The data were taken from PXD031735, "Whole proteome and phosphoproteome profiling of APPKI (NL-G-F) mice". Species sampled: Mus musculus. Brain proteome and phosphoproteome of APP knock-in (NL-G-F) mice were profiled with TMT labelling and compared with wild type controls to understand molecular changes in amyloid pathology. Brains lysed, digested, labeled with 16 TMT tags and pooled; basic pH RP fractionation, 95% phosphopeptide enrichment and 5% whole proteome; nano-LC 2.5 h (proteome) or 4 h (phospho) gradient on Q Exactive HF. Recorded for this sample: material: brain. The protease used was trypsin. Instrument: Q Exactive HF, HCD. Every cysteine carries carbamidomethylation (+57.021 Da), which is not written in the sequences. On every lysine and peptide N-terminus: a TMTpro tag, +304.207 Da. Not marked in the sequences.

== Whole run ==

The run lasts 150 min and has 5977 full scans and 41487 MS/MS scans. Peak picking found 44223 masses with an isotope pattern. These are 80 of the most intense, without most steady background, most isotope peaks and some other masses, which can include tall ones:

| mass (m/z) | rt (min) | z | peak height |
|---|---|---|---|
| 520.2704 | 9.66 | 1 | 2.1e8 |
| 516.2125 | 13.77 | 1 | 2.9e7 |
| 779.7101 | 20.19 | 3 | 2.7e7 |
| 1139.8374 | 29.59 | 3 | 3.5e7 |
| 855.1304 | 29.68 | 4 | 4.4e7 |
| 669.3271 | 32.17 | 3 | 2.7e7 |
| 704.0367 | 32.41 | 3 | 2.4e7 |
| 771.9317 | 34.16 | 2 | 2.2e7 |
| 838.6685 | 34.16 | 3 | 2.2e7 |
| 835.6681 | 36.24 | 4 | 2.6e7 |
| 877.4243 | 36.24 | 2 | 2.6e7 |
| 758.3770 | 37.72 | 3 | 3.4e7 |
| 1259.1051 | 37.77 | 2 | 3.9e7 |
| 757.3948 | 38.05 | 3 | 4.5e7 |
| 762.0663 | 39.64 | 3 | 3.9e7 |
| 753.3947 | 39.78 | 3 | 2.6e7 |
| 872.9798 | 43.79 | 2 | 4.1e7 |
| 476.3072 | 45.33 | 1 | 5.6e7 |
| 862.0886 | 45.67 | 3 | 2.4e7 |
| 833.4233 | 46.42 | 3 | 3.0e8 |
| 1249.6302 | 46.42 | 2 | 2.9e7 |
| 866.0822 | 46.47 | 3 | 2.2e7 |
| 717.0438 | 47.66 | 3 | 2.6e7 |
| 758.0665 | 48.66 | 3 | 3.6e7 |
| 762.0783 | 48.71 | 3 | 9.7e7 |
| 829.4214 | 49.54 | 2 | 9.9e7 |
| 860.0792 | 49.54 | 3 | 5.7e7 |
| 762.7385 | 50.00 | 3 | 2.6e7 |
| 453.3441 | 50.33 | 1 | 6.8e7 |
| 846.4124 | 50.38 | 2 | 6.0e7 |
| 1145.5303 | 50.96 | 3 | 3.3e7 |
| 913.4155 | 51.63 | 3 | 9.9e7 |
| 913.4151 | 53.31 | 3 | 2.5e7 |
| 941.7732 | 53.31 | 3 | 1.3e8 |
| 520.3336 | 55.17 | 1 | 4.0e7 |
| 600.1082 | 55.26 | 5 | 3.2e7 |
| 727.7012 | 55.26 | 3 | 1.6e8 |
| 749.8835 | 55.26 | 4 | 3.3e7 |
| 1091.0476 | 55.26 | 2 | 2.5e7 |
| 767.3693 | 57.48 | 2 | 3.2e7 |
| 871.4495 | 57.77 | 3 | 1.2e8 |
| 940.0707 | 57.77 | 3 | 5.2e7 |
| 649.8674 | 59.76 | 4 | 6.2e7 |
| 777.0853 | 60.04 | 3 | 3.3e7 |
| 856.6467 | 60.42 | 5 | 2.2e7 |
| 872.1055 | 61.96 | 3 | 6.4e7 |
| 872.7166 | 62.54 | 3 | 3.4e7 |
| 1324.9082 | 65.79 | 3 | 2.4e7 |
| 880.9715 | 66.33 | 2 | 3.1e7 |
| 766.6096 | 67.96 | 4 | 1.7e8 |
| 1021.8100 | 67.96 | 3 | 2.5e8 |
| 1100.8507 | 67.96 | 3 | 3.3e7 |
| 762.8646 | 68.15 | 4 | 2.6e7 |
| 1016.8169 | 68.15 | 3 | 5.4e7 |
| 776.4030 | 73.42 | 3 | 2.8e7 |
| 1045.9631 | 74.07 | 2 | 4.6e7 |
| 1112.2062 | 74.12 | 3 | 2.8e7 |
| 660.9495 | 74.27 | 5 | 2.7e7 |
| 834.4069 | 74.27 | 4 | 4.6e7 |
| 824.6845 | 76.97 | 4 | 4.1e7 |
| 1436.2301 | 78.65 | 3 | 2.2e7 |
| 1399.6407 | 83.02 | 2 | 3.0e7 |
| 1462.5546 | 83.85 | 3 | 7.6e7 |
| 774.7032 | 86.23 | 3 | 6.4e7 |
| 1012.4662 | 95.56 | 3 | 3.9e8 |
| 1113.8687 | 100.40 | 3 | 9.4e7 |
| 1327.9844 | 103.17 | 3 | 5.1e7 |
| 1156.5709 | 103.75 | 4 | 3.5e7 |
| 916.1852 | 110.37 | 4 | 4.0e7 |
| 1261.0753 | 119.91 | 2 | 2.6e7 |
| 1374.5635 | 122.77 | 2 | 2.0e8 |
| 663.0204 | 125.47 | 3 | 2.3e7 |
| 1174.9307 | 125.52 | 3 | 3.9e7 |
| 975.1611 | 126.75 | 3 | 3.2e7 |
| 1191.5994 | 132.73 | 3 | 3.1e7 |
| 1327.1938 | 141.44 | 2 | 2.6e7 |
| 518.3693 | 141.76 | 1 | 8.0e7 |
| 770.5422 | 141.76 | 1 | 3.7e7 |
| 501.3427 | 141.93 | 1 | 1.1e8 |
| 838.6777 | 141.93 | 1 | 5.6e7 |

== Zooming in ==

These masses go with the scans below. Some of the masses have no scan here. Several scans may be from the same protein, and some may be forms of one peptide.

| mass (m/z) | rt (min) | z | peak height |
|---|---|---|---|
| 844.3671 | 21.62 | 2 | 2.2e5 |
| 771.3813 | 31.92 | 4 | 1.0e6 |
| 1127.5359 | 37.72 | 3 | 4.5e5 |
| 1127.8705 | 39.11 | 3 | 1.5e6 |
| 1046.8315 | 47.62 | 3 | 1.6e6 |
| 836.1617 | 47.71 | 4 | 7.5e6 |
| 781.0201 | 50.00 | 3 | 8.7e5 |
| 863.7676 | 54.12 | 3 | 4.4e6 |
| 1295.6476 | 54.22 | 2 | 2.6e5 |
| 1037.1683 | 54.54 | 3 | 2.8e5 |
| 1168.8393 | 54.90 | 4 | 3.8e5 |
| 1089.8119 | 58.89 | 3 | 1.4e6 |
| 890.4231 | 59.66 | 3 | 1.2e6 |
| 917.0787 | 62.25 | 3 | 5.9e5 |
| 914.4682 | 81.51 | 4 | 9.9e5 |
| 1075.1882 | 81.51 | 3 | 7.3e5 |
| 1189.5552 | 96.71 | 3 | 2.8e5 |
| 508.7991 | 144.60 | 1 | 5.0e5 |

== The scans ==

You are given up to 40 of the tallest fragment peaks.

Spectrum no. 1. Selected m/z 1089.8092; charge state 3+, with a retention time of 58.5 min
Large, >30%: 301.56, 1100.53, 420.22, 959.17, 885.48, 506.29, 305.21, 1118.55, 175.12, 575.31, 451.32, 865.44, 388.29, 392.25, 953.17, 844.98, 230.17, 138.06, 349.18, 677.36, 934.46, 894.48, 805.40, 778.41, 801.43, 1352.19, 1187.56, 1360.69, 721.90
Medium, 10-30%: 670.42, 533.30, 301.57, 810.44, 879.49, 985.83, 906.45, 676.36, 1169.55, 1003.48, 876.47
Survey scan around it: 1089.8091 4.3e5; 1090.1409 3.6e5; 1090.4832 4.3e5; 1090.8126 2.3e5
Likeliest peptide: SNS(+79.97)TETLS(+79.97)PAKS(+79.97)PS(+79.97)SSTGSIASSR
Probability: 40%
Other candidates: SNSTET(+79.97)LS(+79.97)PAKS(+79.97)PSS(+79.97)STGSIASSR (35%); SNST(+79.97)ETLS(+79.97)PAKS(+79.97)PS(+79.97)SSTGSIASSR (10%); SNSTET(+79.97)LS(+79.97)PAKS(+79.97)PSSS(+79.97)TGSIASSR (5%)
Too few site-determining ions to place the modification firmly.
Source protein: Disintegrin and metalloproteinase domain-containing protein 22 (Adam22, Q9R1V6)
Fragment assignments for the first candidate:
175.12: y1
305.21: tag ion
349.18: y3
392.25: b1
420.22: y4
506.29: b2
533.30: y5
575.31: b3-H3PO4
676.36: b4-H3PO4
677.36: y7
778.41: y8
805.40: b5-H3PO4
865.44: y9
906.45: b6-H3PO4
934.46: y10-H2O
1118.55: y12-H3PO4

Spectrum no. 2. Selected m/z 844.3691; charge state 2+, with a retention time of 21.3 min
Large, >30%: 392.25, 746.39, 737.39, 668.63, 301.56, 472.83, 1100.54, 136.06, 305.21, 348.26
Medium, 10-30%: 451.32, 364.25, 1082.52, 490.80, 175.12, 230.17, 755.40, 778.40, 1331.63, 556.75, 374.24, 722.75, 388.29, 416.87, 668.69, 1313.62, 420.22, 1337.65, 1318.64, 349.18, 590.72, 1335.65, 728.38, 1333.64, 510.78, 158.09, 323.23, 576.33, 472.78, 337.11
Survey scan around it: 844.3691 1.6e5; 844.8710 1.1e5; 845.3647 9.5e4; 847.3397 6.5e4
Likeliest peptide: SPSS(+79.97)S(+79.97)TGSIASSR
Probability: 85%
Other candidates: something unlisted (15%)
Source protein: Disintegrin and metalloproteinase domain-containing protein 22 (Adam22, Q9R1V6)
Fragment assignments:
158.09: y1-NH3
175.12: y1
305.21: tag ion
349.18: y3
364.25: a1
392.25: b1
420.22: y4
576.33: b3
778.40: y8

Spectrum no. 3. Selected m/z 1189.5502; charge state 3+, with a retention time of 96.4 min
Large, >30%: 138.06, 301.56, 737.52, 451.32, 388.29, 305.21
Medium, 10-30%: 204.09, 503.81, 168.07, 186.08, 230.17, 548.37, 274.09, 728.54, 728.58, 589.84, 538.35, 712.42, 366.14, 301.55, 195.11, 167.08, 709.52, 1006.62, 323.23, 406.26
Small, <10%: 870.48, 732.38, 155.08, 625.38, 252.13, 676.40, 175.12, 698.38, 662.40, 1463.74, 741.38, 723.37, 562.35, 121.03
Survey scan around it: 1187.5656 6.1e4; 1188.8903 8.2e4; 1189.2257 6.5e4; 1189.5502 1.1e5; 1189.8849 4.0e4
Likeliest peptide: KPGDGDSFYS(+79.97)DFPPGGS(+79.97)TN(+0.98)SASSSK isolated at M+1
Probability: 50%
Other candidates: KPGDGDSFYS(+79.97)DFPPGGS(+79.97)TNSASSSK isolated at M+2 (5%); something unlisted (45%)
Either deamidation, or the instrument picked a heavier isotope.
Source protein: Disintegrin and metalloproteinase domain-containing protein 22 (Adam22, Q9R1V6), if the peptide is right
Fragment assignments for the first candidate:
252.13: internal-PPG
305.21: tag ion
451.32: y1
503.81: b4²⁺
538.35: y2
589.84: b6²⁺
625.38: y3
709.52: a1
712.42: y4
737.52: b1
870.48: y6
1006.62: b4
1463.74: y13-H3PO4

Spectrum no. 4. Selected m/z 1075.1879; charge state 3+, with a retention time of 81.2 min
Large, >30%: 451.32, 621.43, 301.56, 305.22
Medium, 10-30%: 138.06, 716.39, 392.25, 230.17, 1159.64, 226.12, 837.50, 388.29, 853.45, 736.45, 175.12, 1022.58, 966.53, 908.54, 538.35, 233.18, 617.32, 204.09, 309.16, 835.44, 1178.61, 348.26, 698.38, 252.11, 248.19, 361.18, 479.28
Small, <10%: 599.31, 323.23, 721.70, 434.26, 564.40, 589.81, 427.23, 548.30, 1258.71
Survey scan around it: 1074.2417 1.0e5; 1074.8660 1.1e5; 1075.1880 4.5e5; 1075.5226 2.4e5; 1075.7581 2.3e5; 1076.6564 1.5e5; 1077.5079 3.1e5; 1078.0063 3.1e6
Likeliest peptide: SSS(+79.97)S(+79.97)VHLM(+15.99)EPQTTVVHNATDGIK isolated at M+1
Probability: 40%
Other candidates: SSS(+79.97)SVHLM(+15.99)EPQT(+79.97)TVVHNATDGIK isolated at M+1 (20%); SSS(+79.97)SVHLM(+15.99)EPQTT(+79.97)VVHNATDGIK isolated at M+1 (15%); SSSS(+79.97)VHLM(+15.99)EPQT(+79.97)TVVHNATDGIK isolated at M+1 (15%); something unlisted (10%)
Too few site-determining ions to place the modification firmly.
Source protein: Calcium/calmodulin-dependent protein kinase II gamma (Camk2g, A0A286YCB8)
Fragment assignments for the first candidate:
226.12: internal-PQ
252.11: internal-HN
305.22: tag ion
392.25: b1
451.32: y1
479.28: b2
548.30: b3-H3PO4
564.40: y2
621.43: y3
736.45: y4
837.50: y5
908.54: y6
1022.58: y7
1159.64: y8
1258.71: y9

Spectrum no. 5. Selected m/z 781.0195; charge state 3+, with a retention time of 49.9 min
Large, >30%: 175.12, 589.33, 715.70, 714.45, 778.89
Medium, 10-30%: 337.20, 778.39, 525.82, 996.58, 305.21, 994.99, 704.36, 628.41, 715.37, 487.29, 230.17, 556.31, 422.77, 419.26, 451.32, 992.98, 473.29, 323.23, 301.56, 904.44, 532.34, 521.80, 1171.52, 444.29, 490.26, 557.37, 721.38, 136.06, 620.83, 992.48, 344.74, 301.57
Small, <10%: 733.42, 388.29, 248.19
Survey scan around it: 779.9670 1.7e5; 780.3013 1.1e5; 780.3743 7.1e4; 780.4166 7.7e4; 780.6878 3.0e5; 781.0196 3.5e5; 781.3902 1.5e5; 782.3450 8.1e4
Likeliest peptide: RLAAQES(+79.97)S(+79.97)EAEDVTVDR isolated at M+1
Probability: 99%
Source protein: WASH complex subunit 2 (Washc2, Q6PGL7)
Fragment assignments:
175.12: y1
305.21: tag ion
323.23: b3²⁺
422.77: b5²⁺
487.29: b6²⁺
490.26: y4
521.80: b7-H3PO4²⁺
557.37: b2-NH3
589.33: y5
628.41: b3-NH3
704.36: y6
904.44: y8

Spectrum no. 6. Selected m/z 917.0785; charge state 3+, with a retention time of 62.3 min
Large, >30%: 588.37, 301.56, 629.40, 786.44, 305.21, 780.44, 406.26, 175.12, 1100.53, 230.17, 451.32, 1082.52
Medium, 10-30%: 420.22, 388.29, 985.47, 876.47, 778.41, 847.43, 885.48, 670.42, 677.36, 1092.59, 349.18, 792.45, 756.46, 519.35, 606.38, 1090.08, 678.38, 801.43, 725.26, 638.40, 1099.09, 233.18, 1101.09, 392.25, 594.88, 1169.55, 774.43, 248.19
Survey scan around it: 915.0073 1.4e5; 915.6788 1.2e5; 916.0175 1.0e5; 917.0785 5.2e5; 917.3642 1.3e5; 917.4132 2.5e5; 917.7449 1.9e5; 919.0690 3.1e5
Compared with scan 2, the neutral mass is about 1061.49 Da heavier. Recurring here: that scan's y1, y3, y4 and y8.
Likeliest peptide: TLS(+79.97)PAKS(+79.97)PSS(+79.97)S(+79.97)TGSIASSR
Probability: 50%
Other candidates: TLS(+79.97)PAKS(+79.97)PS(+79.97)SS(+79.97)TGSIASSR (25%); TLS(+79.97)PAKSPS(+79.97)S(+79.97)S(+79.97)TGSIASSR (10%); something unlisted (15%)
Too few site-determining ions to place the modification firmly.
Source protein: Disintegrin and metalloproteinase domain-containing protein 22 (Adam22, Q9R1V6)
Fragment assignments for the first candidate:
175.12: y1
305.21: tag ion
349.18: y3
406.26: b1
420.22: y4
519.35: b2
588.37: b3-H3PO4
594.88: b6-H3PO4²⁺
677.36: y7
678.38: b7-H3PO4²⁺
756.46: b5-H3PO4
778.41: y8
847.43: y9-H3PO4

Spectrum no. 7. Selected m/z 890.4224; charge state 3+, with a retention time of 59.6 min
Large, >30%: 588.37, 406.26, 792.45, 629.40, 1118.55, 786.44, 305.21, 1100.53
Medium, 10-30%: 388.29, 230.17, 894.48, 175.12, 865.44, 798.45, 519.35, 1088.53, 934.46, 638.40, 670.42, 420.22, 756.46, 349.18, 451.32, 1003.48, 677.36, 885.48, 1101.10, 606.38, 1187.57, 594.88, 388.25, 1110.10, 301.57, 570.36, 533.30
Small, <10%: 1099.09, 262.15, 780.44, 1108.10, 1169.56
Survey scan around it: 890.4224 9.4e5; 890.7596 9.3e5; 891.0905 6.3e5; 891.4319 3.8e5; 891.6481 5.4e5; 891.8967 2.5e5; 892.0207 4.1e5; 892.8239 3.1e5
Compared with scan 2, this peptide measures about 981.52 Da heavier. Shared peaks include that scan's y1, y3 and y4.
Likeliest peptide: TLS(+79.97)PAKS(+79.97)PSS(+79.97)STGSIASSR
Probability: 70%
Other candidates: TLS(+79.97)PAKSPS(+79.97)S(+79.97)STGSIASSR (10%); TLS(+79.97)PAKS(+79.97)PS(+79.97)SSTGSIASSR (5%); something unlisted (15%)
Too few site-determining ions to place the modification firmly.
Source protein: Disintegrin and metalloproteinase domain-containing protein 22 (Adam22, Q9R1V6)
Fragment assignments for the first candidate:
175.12: y1
262.15: y2
305.21: tag ion
349.18: y3
406.26: b1
420.22: y4
519.35: b2
533.30: y5
588.37: b3-H3PO4
594.88: b6-H3PO4²⁺
677.36: y7
756.46: b5-H3PO4
865.44: y9
934.46: y10-H3PO4
1118.55: y12-H3PO4

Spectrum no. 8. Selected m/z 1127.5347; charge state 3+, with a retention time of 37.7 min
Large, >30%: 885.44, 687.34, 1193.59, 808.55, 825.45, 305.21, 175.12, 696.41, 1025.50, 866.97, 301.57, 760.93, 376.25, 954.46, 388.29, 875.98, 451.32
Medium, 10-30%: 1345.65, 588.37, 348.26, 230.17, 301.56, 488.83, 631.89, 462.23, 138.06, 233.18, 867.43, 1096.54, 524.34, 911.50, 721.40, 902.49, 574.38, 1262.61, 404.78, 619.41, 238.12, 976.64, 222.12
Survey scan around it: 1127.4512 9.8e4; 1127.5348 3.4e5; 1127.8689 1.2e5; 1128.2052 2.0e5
Likeliest peptide: AKPAAQSEEETATS(+79.97)PAAS(+79.97)PTPQSAER
Probability: 80%
Other candidates: AKPAAQSEEETAT(+79.97)SPAAS(+79.97)PTPQSAER (10%); AKPAAQSEEET(+79.97)ATSPAAS(+79.97)PTPQSAER (5%)
Too few site-determining ions to place the modification firmly.
Source protein: Eukaryotic translation initiation factor 3 subunit B (Eif3b, Q8JZQ9)
Fragment assignments for the first candidate:
175.12: y1
305.21: tag ion
348.26: a1
376.25: b1
404.78: b2²⁺
462.23: y4
488.83: b4²⁺
524.34: b5²⁺
588.37: b6²⁺
631.89: b7²⁺
687.34: y6
696.41: b8²⁺
760.93: b9²⁺
808.55: b2
825.45: b10²⁺
866.97: b11-H2O²⁺
867.43: y8-H2O
875.98: b11²⁺
885.44: y8
902.49: b12-H2O²⁺
911.50: b12²⁺
954.46: y9-H3PO4
976.64: b4
1025.50: y10-H3PO4
1096.54: y11-H3PO4
1193.59: y12-H3PO4

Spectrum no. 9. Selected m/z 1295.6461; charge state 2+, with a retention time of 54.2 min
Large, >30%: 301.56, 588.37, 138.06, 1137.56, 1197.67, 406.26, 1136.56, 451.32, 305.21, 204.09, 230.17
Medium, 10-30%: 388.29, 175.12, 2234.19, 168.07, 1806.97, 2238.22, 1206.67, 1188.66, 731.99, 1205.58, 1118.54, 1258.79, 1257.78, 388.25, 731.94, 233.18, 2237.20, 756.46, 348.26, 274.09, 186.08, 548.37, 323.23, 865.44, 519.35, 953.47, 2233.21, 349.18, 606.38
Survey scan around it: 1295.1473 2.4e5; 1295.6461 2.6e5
Likeliest peptide: TLS(+79.97)PAKS(+79.97)PSSSTGSIASSR isolated at M+1
Probability: 90%
Source protein: Disintegrin and metalloproteinase domain-containing protein 22 (Adam22, Q9R1V6)
Fragment assignments:
175.12: y1
305.21: tag ion
349.18: y3
406.26: b1
519.35: b2
588.37: b3-H3PO4
756.46: b5-H3PO4
865.44: y9
1118.54: y12-H2O
1136.56: y12
1137.56: y12 M+1
1205.58: y13-H3PO4

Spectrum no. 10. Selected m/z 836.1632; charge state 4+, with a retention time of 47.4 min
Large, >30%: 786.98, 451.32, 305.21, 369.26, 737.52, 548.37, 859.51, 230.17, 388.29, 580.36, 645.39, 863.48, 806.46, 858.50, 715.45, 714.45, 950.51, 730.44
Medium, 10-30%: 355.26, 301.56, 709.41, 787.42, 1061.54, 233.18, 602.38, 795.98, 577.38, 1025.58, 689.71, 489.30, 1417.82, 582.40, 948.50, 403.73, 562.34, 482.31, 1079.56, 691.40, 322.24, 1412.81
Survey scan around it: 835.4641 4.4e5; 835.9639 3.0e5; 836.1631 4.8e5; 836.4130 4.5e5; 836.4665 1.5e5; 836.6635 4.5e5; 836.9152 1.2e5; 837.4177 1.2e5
Likeliest peptide: KPESSKDS(+79.97)S(+79.97)EDESGPEEK
Probability: 25%
Other candidates: KPESS(+79.97)KDS(+79.97)SEDESGPEEK (20%); KPES(+79.97)SKDS(+79.97)SEDESGPEEK (15%); KPESS(+79.97)KDSS(+79.97)EDESGPEEK (15%); something unlisted (25%)
Too few site-determining ions to place the modification firmly.
Source protein: ADP-ribose glycohydrolase MACROD2 (Macrod2, Q3UYG8), if the peptide is right
Fragment assignments for the first candidate:
305.21: tag ion
369.26: b1²⁺
403.73: y4²⁺
451.32: y1
482.31: b3²⁺
562.34: b7³⁺
580.36: y2
691.40: y3-H2O
709.41: y3
737.52: b1
806.46: y4
863.48: y5
948.50: internal-PESSKD
950.51: y6
1061.54: y7-H2O
1079.56: y7

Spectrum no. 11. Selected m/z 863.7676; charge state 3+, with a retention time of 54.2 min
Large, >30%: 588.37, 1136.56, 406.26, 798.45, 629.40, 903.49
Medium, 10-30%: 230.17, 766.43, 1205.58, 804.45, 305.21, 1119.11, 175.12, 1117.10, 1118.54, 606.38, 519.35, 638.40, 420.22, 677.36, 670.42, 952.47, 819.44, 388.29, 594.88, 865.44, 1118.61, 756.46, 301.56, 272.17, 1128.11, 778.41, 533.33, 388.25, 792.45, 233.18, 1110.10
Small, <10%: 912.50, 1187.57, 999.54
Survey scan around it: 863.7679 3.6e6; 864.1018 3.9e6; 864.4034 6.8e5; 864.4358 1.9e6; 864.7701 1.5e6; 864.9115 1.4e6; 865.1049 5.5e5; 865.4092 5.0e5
Relative to scan 2, this peptide measures about 901.56 Da heavier. Shared peaks include that scan's y1, y4 and y8.
Likeliest peptide: TLS(+79.97)PAKS(+79.97)PSSSTGSIASSR
Probability: 75%
Other candidates: TLS(+79.97)PAKSPS(+79.97)SSTGSIASSR (20%)
Too few site-determining ions to place the modification firmly.
Source protein: Disintegrin and metalloproteinase domain-containing protein 22 (Adam22, Q9R1V6)
Fragment assignments for the first candidate:
175.12: y1
305.21: tag ion
406.26: b1
420.22: y4
519.35: b2
588.37: b3-H3PO4
594.88: b6-H3PO4²⁺
677.36: y7
756.46: b5-H3PO4
778.41: y8
819.44: y14-H3PO4²⁺
865.44: y9
903.49: y16-H3PO4²⁺
952.47: y10
1118.54: y12-H2O
1136.56: y12
1205.58: y13-H3PO4

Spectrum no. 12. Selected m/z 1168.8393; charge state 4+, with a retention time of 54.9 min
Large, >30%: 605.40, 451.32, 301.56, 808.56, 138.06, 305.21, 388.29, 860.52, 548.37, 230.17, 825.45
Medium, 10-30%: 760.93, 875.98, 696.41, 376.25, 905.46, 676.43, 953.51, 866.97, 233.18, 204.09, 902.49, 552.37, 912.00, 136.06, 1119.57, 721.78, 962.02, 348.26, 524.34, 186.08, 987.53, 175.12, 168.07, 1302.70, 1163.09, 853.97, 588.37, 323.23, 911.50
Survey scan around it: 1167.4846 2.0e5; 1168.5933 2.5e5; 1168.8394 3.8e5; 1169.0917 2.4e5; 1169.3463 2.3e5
Likeliest peptide: AKPAAQSEEETATSPAASPTPQSAERS(+79.97)PSQEPSAPGK isolated at M+2
Probability: 20%
Other candidates: AKPAAQSEEETATSPAAS(+79.97)PTPQSAERSPSQEPSAPGK isolated at M+2 (20%); AKPAAQSEEETATS(+79.97)PAASPTPQSAERSPSQ(+0.98)EPSAPGK isolated at M+1 (10%); AKPAAQSEEETATSPAASPT(+79.97)PQSAERSPSQEPSAPGK isolated at M+2 (10%); something unlisted (40%)
Source protein: Eukaryotic translation initiation factor 3 subunit B (Eif3b, Q8JZQ9), if the peptide is right
Fragment assignments for the first candidate:
305.21: tag ion
348.26: a1
376.25: b1
451.32: y1
524.34: b5²⁺
588.37: b6²⁺
605.40: y3
676.43: y4
696.41: b8²⁺
760.93: b9²⁺
808.56: b2
825.45: b10²⁺
860.52: y6
866.97: b11-H2O²⁺
875.98: b11²⁺
902.49: b12-H2O²⁺
911.50: b12²⁺
912.00: b12²⁺ M+1
953.51: b13-NH3²⁺
962.02: b13²⁺

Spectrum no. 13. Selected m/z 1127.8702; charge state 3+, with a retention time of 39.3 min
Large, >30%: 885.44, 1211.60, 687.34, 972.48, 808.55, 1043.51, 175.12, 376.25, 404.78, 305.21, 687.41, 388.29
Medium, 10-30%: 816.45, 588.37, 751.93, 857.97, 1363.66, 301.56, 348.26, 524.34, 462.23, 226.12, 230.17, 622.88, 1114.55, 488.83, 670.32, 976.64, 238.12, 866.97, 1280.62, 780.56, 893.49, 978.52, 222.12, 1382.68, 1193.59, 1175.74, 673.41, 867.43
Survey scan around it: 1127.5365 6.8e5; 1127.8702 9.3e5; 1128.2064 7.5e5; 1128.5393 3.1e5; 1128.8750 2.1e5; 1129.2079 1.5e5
Likeliest peptide: AKPAAQS(+79.97)EEETATS(+79.97)PAASPTPQSAER isolated at M+1
Probability: 98%
Source protein: Eukaryotic translation initiation factor 3 subunit B (Eif3b, Q8JZQ9)
Fragment assignments:
175.12: y1
226.12: internal-PQ
305.21: tag ion
348.26: a1
376.25: b1
404.78: b2²⁺
462.23: y4
488.83: b4²⁺
524.34: b5²⁺
588.37: b6²⁺
622.88: b7-H3PO4²⁺
670.32: y6-NH3
687.34: y6
687.41: b8-H3PO4²⁺
751.93: b9-H3PO4²⁺
780.56: a2
808.55: b2
816.45: b10-H3PO4²⁺
866.97: b11-H3PO4²⁺
867.43: y8-H2O
885.44: y8
972.48: y9
976.64: b4
1043.51: y10
1114.55: y11
1175.74: b6
1193.59: y12-H2O
1211.60: y12
1280.62: y13-H3PO4

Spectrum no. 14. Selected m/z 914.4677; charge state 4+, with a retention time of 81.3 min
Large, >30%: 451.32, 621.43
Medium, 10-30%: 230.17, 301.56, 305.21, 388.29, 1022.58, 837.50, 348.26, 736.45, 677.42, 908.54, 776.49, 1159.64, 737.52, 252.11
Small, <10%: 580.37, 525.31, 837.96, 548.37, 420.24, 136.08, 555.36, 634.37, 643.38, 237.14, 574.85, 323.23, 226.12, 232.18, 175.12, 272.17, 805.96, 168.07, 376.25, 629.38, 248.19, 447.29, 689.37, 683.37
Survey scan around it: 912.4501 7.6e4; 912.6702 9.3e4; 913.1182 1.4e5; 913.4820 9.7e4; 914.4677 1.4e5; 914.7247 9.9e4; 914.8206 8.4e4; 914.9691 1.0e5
Likeliest peptide: KSS(+79.97)SS(+79.97)VHLM(+15.99)EPQTTVVHNATDGIK
Probability: 15%
Other candidates: KS(+79.97)SSS(+79.97)VHLM(+15.99)EPQTTVVHNATDGIK (10%); KSS(+79.97)S(+79.97)SVHLM(+15.99)EPQTTVVHNATDGIK (10%); KSS(+79.97)SSVHLM(+15.99)EPQT(+79.97)TVVHNATDGIK (10%); something unlisted (55%)
Too few site-determining ions to place the modification firmly.
Source protein: Calcium/calmodulin-dependent protein kinase II gamma (Camk2g, A0A286YCB8), if the peptide is right
Fragment assignments for the first candidate:
226.12: internal-PQ
237.14: internal-VH
252.11: internal-HN
305.21: tag ion
420.24: y9³⁺
447.29: b3-H3PO4²⁺
451.32: y1
621.43: y3
736.45: y4
737.52: b1
837.50: y5
908.54: y6
1022.58: y7
1159.64: y8

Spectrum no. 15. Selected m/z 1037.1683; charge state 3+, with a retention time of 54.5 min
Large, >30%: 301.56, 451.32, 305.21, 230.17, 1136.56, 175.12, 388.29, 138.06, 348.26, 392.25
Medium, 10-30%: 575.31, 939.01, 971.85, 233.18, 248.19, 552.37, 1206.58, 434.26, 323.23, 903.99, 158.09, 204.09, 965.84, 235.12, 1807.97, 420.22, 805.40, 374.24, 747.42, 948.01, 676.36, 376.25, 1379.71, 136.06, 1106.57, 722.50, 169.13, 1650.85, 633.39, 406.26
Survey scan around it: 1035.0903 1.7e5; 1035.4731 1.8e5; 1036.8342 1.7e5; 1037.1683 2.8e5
Likeliest peptide: SNS(+79.97)TETLSPAKS(+79.97)PSSSTGSIASSR isolated at M+2
Probability: 60%
Other candidates: SNST(+79.97)ETLSPAKS(+79.97)PSSSTGSIASSR isolated at M+2 (10%); something unlisted (30%)
Too few site-determining ions to place the modification firmly.
Source protein: Disintegrin and metalloproteinase domain-containing protein 22 (Adam22, Q9R1V6), if the peptide is right
Fragment assignments for the first candidate:
158.09: y1-NH3
175.12: y1
305.21: tag ion
392.25: b1
420.22: y4
575.31: b3-H3PO4
676.36: b4-H3PO4
805.40: b5-H3PO4
1106.57: b8-H3PO4
1136.56: y12

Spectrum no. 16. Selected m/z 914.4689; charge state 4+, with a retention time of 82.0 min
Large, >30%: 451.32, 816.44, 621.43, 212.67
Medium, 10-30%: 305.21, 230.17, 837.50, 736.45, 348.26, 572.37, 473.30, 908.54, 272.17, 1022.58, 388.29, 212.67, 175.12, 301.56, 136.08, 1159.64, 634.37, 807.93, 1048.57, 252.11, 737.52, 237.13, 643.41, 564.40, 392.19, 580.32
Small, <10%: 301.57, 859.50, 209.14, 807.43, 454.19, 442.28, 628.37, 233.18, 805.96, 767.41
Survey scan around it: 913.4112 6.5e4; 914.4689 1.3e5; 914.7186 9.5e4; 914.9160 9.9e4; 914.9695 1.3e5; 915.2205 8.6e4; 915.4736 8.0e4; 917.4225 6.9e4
Likeliest peptide: KSS(+79.97)SS(+79.97)VHLM(+15.99)EPQTTVVHNATDGIK
Probability: 10%
Other candidates: KS(+79.97)SSS(+79.97)VHLM(+15.99)EPQTTVVHNATDGIK (10%); KS(+79.97)S(+79.97)SSVHLM(+15.99)EPQTTVVHNATDGIK (10%); KSS(+79.97)S(+79.97)SVHLM(+15.99)EPQTTVVHNATDGIK (5%); something unlisted (65%)
Too few site-determining ions to place the modification firmly.
Source protein: Calcium/calmodulin-dependent protein kinase II gamma (Camk2g, A0A286YCB8), if the peptide is right
Fragment assignments for the first candidate:
305.21: tag ion
451.32: y1
564.40: y2
580.32: y8²⁺
621.43: y3
736.45: y4
737.52: b1
837.50: y5
908.54: y6
1022.58: y7
1159.64: y8

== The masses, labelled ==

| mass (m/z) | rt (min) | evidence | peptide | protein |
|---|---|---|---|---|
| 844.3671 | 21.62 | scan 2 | SPSS(+79.97)S(+79.97)TGSIASSR | Adam22 |
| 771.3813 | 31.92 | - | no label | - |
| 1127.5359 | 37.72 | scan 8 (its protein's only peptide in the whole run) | AKPAAQSEEETATS(+79.97)PAAS(+79.97)PTPQSAER (site uncertain) | Eif3b (rests on one peptide) |
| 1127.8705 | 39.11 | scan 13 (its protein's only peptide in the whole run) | AKPAAQS(+79.97)EEETATS(+79.97)PAASPTPQSAER isolated at M+1 | Eif3b (rests on one peptide) |
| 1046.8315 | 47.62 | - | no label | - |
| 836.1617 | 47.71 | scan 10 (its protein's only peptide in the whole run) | KPESSKDS(+79.97)S(+79.97)EDESGPEEK (only a guess) | Macrod2, if the peptide is right (rests on one peptide) |
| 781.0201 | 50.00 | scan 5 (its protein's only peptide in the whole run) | RLAAQES(+79.97)S(+79.97)EAEDVTVDR isolated at M+1 | Washc2 (rests on one peptide) |
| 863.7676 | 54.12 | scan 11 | TLS(+79.97)PAKS(+79.97)PSSSTGSIASSR (site uncertain) | Adam22 |
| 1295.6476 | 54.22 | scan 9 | TLS(+79.97)PAKS(+79.97)PSSSTGSIASSR isolated at M+1 | Adam22 |
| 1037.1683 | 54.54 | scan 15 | SNS(+79.97)TETLSPAKS(+79.97)PSSSTGSIASSR isolated at M+2 (uncertain) | Adam22, if the peptide is right |
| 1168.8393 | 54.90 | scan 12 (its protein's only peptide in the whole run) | AKPAAQSEEETATSPAASPTPQSAERS(+79.97)PSQEPSAPGK isolated at M+2 (only a guess) | Eif3b, if the peptide is right (rests on one peptide) |
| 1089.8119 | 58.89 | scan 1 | SNS(+79.97)TETLS(+79.97)PAKS(+79.97)PS(+79.97)SSTGSIASSR (site uncertain) | Adam22 |
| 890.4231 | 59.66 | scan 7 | TLS(+79.97)PAKS(+79.97)PSS(+79.97)STGSIASSR (site uncertain) | Adam22 |
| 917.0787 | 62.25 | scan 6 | TLS(+79.97)PAKS(+79.97)PSS(+79.97)S(+79.97)TGSIASSR (site uncertain) | Adam22 |
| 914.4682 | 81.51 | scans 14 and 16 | KSS(+79.97)SS(+79.97)VHLM(+15.99)EPQTTVVHNATDGIK (only a guess) | Camk2g, if the peptide is right |
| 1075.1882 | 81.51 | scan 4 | SSS(+79.97)S(+79.97)VHLM(+15.99)EPQTTVVHNATDGIK isolated at M+1 (site uncertain) | Camk2g |
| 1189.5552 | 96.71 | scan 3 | KPGDGDSFYS(+79.97)DFPPGGS(+79.97)TN(+0.98)SASSSK isolated at M+1 (uncertain) | Adam22, if the peptide is right |
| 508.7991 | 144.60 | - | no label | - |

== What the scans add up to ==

- Scans 1, 2, 6, 7, 9 and 11: 3 peptides of Disintegrin and metalloproteinase domain-containing protein 22 (Adam22, Q9R1V6). These scans cover residues 853-876 of its 904 residues. Scans 3 and 15 may belong here too.